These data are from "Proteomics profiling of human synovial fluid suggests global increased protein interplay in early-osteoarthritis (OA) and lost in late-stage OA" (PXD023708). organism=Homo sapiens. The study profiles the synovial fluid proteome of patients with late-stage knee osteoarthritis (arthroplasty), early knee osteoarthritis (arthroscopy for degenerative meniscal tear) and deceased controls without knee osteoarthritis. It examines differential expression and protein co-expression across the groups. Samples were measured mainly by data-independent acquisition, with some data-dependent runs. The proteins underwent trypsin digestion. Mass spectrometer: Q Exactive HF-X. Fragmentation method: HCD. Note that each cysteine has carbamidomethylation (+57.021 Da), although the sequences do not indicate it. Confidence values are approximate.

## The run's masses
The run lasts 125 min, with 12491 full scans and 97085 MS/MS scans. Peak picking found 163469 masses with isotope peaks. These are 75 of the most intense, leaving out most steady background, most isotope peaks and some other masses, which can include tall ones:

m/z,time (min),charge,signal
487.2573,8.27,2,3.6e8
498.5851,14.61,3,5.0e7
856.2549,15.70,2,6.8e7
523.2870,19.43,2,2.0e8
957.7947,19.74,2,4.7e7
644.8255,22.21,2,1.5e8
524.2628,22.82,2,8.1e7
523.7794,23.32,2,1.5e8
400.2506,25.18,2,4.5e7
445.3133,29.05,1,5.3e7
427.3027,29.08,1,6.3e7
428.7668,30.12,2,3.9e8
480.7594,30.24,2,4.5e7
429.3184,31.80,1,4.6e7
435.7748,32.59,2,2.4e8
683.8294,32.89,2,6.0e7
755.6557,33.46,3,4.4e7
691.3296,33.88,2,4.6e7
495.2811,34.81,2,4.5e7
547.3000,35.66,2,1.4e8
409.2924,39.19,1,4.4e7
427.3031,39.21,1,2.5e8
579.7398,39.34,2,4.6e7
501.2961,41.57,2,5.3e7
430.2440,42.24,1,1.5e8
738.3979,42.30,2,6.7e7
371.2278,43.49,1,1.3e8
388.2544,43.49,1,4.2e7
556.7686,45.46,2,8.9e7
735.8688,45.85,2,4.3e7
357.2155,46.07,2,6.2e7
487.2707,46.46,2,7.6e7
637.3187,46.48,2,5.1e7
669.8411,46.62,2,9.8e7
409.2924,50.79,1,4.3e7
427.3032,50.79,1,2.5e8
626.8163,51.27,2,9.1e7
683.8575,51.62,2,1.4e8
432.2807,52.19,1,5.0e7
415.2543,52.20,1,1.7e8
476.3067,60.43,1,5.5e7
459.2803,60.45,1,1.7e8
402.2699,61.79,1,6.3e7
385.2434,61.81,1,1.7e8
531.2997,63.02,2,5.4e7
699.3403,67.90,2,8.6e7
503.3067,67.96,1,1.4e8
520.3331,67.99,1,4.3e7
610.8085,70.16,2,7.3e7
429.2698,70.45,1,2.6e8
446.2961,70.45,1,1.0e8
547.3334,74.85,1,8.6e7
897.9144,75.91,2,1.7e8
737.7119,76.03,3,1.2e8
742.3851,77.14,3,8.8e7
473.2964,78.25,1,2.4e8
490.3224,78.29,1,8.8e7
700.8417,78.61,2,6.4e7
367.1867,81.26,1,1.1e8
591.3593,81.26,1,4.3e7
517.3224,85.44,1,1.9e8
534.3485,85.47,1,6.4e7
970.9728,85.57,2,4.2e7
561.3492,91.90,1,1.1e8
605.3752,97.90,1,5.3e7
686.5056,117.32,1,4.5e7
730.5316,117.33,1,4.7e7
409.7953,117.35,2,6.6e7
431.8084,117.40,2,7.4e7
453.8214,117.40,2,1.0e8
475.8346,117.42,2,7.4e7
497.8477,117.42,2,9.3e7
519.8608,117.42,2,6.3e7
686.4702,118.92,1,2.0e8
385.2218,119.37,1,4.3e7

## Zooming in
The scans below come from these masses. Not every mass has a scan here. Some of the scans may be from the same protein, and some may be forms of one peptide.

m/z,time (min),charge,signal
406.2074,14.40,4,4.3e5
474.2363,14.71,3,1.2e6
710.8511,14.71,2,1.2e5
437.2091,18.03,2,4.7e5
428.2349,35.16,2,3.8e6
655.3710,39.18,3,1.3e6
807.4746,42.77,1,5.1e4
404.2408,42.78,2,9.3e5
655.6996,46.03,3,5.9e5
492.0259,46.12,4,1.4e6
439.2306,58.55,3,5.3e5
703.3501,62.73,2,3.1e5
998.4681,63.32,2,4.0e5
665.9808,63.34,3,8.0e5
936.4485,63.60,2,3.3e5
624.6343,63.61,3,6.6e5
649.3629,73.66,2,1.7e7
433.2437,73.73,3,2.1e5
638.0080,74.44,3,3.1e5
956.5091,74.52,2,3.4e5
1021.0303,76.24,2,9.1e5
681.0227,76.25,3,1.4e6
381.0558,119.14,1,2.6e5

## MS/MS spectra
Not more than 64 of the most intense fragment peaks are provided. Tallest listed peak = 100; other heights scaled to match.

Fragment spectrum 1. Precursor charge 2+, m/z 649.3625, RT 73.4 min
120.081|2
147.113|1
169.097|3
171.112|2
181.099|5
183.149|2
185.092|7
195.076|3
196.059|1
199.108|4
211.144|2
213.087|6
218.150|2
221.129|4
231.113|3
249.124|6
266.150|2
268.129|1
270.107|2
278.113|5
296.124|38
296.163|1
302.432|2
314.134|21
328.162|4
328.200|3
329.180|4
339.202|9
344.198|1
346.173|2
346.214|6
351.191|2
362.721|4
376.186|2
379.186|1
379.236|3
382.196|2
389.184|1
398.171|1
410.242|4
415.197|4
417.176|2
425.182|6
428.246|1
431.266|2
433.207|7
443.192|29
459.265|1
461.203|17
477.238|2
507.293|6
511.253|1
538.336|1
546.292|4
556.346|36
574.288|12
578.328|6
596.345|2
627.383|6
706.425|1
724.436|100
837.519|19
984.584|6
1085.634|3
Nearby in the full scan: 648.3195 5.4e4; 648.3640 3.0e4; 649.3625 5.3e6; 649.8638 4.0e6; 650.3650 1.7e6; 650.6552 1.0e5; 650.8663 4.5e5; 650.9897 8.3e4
Best match: DPTFIPAPIQAK, 0.99
Protein: Angiotensinogen (AGT, P01019)
Assignments: 147.113 [y(1)+], 218.150 [y(2)+], 556.346 [y(5)+], 627.383 [y(6)+], 724.436 [y(7)+], 362.721 [y(7)++], 837.519 [y(8)+], 984.584 [y(9)+], 1085.634 [y(10)+], 213.087 [b(2)+], 314.134 [b(3)+], 461.203 [b(4)+], 574.288 [b(5)+], 328.200 [y(3)-H2O+], 329.180 [y(3)-NH3+], 195.076 [b(2)-H2O+], 296.124 [b(3)-H2O+], 443.192 [b(4)-H2O+], 185.092 [a(2)+], 433.207 [a(4)+], 546.292 [a(5)+], 169.097 [PA internal], 171.112 [PT-CO internal], 181.099 [PT-H2O internal], 183.149 [IP-CO internal], 199.108 [PT internal], 211.144 [IP internal], 221.129 [TF-CO internal], 231.113 [TF-H2O internal], 249.124 [TF internal], 266.150 [PAP internal], 339.202 [PIQ internal], 379.236 [IPAP internal], 410.242 [APIQ internal], 507.293 [PAPIQ internal], 578.328 [PAPIQA internal], 120.081 [imm(F)]

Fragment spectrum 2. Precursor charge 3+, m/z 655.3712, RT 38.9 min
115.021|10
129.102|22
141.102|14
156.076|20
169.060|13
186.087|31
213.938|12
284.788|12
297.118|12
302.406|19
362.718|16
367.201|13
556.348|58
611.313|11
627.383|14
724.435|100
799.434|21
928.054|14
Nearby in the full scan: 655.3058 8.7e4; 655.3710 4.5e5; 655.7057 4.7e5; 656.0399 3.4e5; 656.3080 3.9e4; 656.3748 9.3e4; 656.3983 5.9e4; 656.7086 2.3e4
Compared with scan 1, this peptide measures about 666.38 Da heavier. Recurring here: scan 1's y(5)+, y(6)+, y(7)+ and y(7)++.
Best match: ANAGKPKDPTFIPAPIQAK, 0.60
Protein: Angiotensinogen (AGT, P01019), if the peptide is right
Assignments: 556.348 [y(5)+], 627.383 [y(6)+], 724.435 [y(7)+], 362.718 [y(7)++], 186.087 [b(2)+], 129.102 [y(1)-H2O+], 169.060 [b(2)-NH3+], 297.118 [b(4)-NH3+]

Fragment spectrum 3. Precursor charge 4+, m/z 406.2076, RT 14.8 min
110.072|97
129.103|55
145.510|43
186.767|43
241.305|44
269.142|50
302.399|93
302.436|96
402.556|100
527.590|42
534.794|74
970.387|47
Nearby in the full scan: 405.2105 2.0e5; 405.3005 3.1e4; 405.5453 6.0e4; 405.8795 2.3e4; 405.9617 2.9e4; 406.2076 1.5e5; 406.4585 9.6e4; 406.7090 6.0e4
Best match: KMTVTDQVNCPKLS with an M+1 precursor, 0.40
Protein: Apolipoprotein D (APOD, P05090), if the peptide is right
Assignments: none made

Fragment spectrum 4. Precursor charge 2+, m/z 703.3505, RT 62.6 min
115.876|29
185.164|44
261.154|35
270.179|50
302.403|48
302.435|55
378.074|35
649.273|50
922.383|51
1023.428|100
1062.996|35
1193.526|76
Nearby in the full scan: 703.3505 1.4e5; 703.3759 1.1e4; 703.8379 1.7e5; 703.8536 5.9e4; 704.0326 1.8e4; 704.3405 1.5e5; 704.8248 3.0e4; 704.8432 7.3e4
Best match: LVGITSWGEGCAR, 0.90
Protein: Plasma kallikrein (KLKB1, P03952)
Assignments: 649.273 [y(6)+], 922.383 [y(8)+], 1023.428 [y(9)+], 1193.526 [y(11)+], 270.179 [b(3)+], 185.164 [a(2)+]

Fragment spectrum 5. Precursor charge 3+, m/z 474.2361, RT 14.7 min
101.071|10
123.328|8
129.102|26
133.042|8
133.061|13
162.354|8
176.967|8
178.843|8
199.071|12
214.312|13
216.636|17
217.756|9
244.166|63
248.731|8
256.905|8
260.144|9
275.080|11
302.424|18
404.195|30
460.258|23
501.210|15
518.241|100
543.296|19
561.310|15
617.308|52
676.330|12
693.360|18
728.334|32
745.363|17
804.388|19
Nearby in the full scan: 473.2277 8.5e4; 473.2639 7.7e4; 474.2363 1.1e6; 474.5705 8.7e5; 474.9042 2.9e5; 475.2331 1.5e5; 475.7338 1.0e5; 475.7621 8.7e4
Best match: KMTVTDQVNCPK, 0.99
Protein: Apolipoprotein D (APOD, P05090)
Assignments: 244.166 [y(2)+], 404.195 [y(3)+], 518.241 [y(4)+], 617.308 [y(5)+], 745.363 [y(6)+], 260.144 [b(2)+], 460.258 [b(4)+], 561.310 [b(5)+], 676.330 [b(6)+], 804.388 [b(7)+], 129.102 [y(1)-H2O+], 501.210 [y(4)-NH3+], 728.334 [y(6)-NH3+], 543.296 [b(5)-H2O+], 275.080 [NC internal], 101.071 [imm(Q)], 133.042 [imm(C(cam))]

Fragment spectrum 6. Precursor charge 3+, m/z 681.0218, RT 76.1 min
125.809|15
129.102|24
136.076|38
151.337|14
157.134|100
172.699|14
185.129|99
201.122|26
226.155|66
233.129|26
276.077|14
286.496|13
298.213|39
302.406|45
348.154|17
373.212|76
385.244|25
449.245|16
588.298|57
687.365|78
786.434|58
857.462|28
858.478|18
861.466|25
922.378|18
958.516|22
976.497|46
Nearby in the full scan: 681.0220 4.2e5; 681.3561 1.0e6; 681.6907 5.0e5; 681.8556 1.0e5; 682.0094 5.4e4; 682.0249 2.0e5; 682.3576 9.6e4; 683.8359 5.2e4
Best match: ALLSPYSYSTTAVVTNPKE, 0.99
Protein: Transthyretin (TTR, P02766)
Assignments: 373.212 [y(3)+], 588.298 [y(5)+], 687.365 [y(6)+], 786.434 [y(7)+], 857.462 [y(8)+], 958.516 [y(9)+], 185.129 [b(2)+], 298.213 [b(3)+], 385.244 [b(4)+], 976.497 [y(18)-H2O++], 157.134 [a(2)+], 201.122 [LS internal], 226.155 [PK internal], 348.154 [SPY internal], 136.076 [imm(Y)]

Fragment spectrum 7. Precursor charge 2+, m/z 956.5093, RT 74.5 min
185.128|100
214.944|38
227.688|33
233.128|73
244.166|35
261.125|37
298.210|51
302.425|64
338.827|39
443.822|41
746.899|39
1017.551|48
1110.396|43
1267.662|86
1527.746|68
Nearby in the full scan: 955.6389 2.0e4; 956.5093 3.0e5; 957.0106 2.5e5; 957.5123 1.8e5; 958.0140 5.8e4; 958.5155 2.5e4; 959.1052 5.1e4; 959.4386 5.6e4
Relative to scan 6, the neutral mass is about 129.04 Da lighter. Shared peaks include scan 6's b(2)+ and b(3)+. Moved by the same mass: scan 6's y(3)+ to 244.166 (y(2)+ here).
Best match: ALLSPYSYSTTAVVTNPK, 0.90
Protein: Transthyretin (TTR, P02766)
Assignments: 244.166 [y(2)+], 1017.551 [y(10)+], 1267.662 [y(12)+], 1527.746 [y(14)+], 185.128 [b(2)+], 298.210 [b(3)+], 233.128 [PY-CO internal], 261.125 [PY internal]

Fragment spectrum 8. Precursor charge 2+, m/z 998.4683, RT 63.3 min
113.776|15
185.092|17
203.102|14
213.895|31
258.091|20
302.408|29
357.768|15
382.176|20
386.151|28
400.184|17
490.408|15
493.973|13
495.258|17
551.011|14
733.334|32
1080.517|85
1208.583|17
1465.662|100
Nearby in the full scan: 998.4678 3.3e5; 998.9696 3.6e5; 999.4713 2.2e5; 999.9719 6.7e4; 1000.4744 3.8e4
Best match: TTLSGAPCQPWASEATYR, 0.60
Protein: Coagulation factor XII (F12, P00748), if the peptide is right
Assignments: 1080.517 [y(9)+], 1208.583 [y(10)+], 1465.662 [y(12)+], 733.334 [y(12)++], 203.102 [b(2)+], 185.092 [b(2)-H2O+], 258.091 [PC internal], 386.151 [PCQ internal]

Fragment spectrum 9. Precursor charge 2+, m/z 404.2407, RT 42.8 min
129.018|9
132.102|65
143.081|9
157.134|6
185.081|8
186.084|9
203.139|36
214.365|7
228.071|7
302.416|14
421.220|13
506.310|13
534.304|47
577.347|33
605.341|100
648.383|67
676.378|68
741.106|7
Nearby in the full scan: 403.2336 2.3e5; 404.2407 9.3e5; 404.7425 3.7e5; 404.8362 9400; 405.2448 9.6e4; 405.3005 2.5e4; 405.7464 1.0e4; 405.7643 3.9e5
Best match: RYTIAAL, 0.95
Protein: Transthyretin (TTR, P02766)
Assignments: 132.102 [y(1)+], 203.139 [y(2)+], 421.220 [b(3)+], 534.304 [b(4)+], 605.341 [b(5)+], 676.378 [b(6)+], 506.310 [a(4)+], 577.347 [a(5)+], 648.383 [a(6)+], 143.081 [AA internal]

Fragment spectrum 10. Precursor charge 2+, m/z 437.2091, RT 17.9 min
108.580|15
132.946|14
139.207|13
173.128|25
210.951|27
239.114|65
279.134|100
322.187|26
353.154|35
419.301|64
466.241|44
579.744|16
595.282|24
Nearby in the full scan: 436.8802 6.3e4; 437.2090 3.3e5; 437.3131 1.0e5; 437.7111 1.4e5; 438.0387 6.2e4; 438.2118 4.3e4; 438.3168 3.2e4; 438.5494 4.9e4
Best match: THNLEPY, 0.98
Protein: Keratin, type II cytoskeletal 1 (KRT1, P04264) (or a close relative), a common contaminant
Assignments: 279.134 [y(2)+], 239.114 [b(2)+], 353.154 [b(3)+], 466.241 [b(4)+], 595.282 [b(5)+]

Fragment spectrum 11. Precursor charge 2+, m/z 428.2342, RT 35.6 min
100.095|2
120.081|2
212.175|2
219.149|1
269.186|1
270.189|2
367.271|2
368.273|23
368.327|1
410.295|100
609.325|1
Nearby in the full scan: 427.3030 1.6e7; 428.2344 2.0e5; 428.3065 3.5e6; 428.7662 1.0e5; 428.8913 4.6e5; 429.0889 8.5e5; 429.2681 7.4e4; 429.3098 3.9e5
Best match: FVEGIYK, 0.45; alternatively FVEGLYK, 0.05
The I/L forms fit the peaks equally well.
Protein: Transthyretin (TTR, P02766), if the peptide is right
Assignments (first sequence): 609.325 [y(5)+], 219.149 [a(2)+], 120.081 [imm(F)]

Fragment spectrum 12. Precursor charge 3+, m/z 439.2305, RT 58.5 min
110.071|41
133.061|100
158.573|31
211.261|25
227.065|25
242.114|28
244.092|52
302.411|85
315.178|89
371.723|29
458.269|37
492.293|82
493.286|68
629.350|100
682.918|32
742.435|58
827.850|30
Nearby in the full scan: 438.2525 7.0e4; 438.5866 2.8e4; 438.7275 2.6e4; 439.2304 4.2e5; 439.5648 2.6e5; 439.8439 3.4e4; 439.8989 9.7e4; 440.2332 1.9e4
Best match: DQSATALHFLGR, 0.90
Protein: Angiotensinogen (AGT, P01019)
Assignments: 492.293 [y(4)+], 629.350 [y(5)+], 315.178 [y(5)++], 742.435 [y(6)+], 371.723 [y(6)++], 493.286 [y(9)++], 244.092 [b(2)+], 227.065 [b(2)-NH3+], 110.071 [imm(H)]

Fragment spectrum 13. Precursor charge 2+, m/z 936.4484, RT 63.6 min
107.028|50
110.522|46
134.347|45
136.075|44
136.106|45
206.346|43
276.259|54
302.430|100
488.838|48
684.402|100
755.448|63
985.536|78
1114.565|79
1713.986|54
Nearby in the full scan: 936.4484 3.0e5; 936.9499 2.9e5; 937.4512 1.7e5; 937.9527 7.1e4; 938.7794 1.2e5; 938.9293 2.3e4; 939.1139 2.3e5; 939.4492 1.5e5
Best match: YFAGTM(+15.99)AEETAPAVLER, 0.90
Protein: Regucalcin (RGN, Q15493)
Assignments: 684.402 [y(6)+], 755.448 [y(7)+], 985.536 [y(9)+], 1114.565 [y(10)+], 136.075 [imm(Y)]

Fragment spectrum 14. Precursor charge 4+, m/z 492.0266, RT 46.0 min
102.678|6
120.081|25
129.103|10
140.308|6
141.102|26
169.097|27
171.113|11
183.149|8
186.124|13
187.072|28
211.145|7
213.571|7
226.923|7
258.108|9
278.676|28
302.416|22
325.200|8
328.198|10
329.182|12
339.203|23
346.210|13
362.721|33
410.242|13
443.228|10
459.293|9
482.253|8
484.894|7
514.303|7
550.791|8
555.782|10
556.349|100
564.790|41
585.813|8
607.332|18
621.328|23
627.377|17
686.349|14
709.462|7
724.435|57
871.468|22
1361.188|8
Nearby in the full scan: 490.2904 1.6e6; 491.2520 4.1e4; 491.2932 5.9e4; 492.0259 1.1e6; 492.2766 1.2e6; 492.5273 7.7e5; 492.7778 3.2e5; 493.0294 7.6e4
Compared with scan 1, the neutral mass is about 667.37 Da heavier. Recurring here: that scan's y(5)+, y(6)+, y(7)+ and y(7)++.
Best match: AN(+0.98)AGKPKDPTFIPAPIQAK, 0.98
Protein: Angiotensinogen (AGT, P01019)
Assignments: 346.210 [y(3)+], 459.293 [y(4)+], 556.349 [y(5)+], 278.676 [y(5)++], 627.377 [y(6)+], 724.435 [y(7)+], 362.721 [y(7)++], 187.072 [b(2)+], 258.108 [b(3)+], 443.228 [b(5)+], 564.790 [b(11)++], 621.328 [b(12)++], 129.103 [y(1)-H2O+], 328.198 [y(3)-H2O+], 329.182 [y(3)-NH3+], 482.253 [b(10)-H2O++], 555.782 [b(11)-H2O++], 141.102 [PA-CO internal], 169.097 [PA internal], 183.149 [IP-CO internal], 186.124 [GK internal], 211.145 [IP internal], 339.203 [PIQ internal], 410.242 [APIQ internal], 686.349 [PKDPTF internal], 120.081 [imm(F)]

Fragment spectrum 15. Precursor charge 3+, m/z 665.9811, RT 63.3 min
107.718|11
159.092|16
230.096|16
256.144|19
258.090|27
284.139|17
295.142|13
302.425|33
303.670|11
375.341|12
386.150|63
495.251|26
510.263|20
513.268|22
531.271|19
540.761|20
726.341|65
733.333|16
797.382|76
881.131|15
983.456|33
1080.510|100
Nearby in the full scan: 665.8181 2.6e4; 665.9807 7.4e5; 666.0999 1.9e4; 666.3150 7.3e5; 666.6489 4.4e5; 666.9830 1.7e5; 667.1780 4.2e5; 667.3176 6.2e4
Best match: TTLSGAPCQPWASEATYR, 0.90
Protein: Coagulation factor XII (F12, P00748)
Assignments: 510.263 [y(4)+], 726.341 [y(6)+], 797.382 [y(7)+], 983.456 [y(8)+], 1080.510 [y(9)+], 540.761 [y(9)++], 733.333 [y(12)++], 531.271 [b(6)+], 513.268 [b(6)-H2O+], 230.096 [PC-CO internal], 256.144 [PW-CO internal], 258.090 [PC internal], 284.139 [PW internal], 386.150 [PCQ internal], 159.092 [imm(W)]

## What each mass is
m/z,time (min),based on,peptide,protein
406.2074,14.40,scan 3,KMTVTDQVNCPKLS with an M+1 precursor (only a guess),"APOD, if the peptide is right"
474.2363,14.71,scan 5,KMTVTDQVNCPK,APOD
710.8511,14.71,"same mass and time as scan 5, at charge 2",KMTVTDQVNCPK,APOD
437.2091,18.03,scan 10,THNLEPY,"KRT1 (or a close relative), a contaminant"
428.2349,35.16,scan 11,FVEGIYK (only a guess),"TTR, if the peptide is right"
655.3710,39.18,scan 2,ANAGKPKDPTFIPAPIQAK (uncertain),"AGT, if the peptide is right"
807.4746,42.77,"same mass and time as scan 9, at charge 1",RYTIAAL,TTR
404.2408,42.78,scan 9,RYTIAAL,TTR
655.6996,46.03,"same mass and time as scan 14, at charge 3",AN(+0.98)AGKPKDPTFIPAPIQAK,AGT
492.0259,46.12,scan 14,AN(+0.98)AGKPKDPTFIPAPIQAK,AGT
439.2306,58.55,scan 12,DQSATALHFLGR,AGT
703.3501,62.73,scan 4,LVGITSWGEGCAR,KLKB1
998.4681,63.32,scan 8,TTLSGAPCQPWASEATYR (uncertain),"F12, if the peptide is right"
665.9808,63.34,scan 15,TTLSGAPCQPWASEATYR,F12
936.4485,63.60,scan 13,YFAGTM(+15.99)AEETAPAVLER,RGN
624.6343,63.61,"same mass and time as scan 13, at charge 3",YFAGTM(+15.99)AEETAPAVLER,RGN
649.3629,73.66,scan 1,DPTFIPAPIQAK,AGT
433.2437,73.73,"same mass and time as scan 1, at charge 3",DPTFIPAPIQAK,AGT
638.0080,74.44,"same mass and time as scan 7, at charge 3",ALLSPYSYSTTAVVTNPK,TTR
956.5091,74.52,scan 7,ALLSPYSYSTTAVVTNPK,TTR
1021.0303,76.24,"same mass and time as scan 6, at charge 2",ALLSPYSYSTTAVVTNPKE,TTR
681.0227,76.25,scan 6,ALLSPYSYSTTAVVTNPKE,TTR
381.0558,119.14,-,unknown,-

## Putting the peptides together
- Scans 1, 12 and 14: 3 peptides of Angiotensinogen (AGT, P01019). These scans cover residues 48-66 and 457-468 of its 476 residues. Scan 2 may belong here too.
- Scans 6, 7 and 9: 3 peptides of Transthyretin (TTR, P02766). These scans cover residues 124-147 of its 147 residues. Scan 11 may belong here too.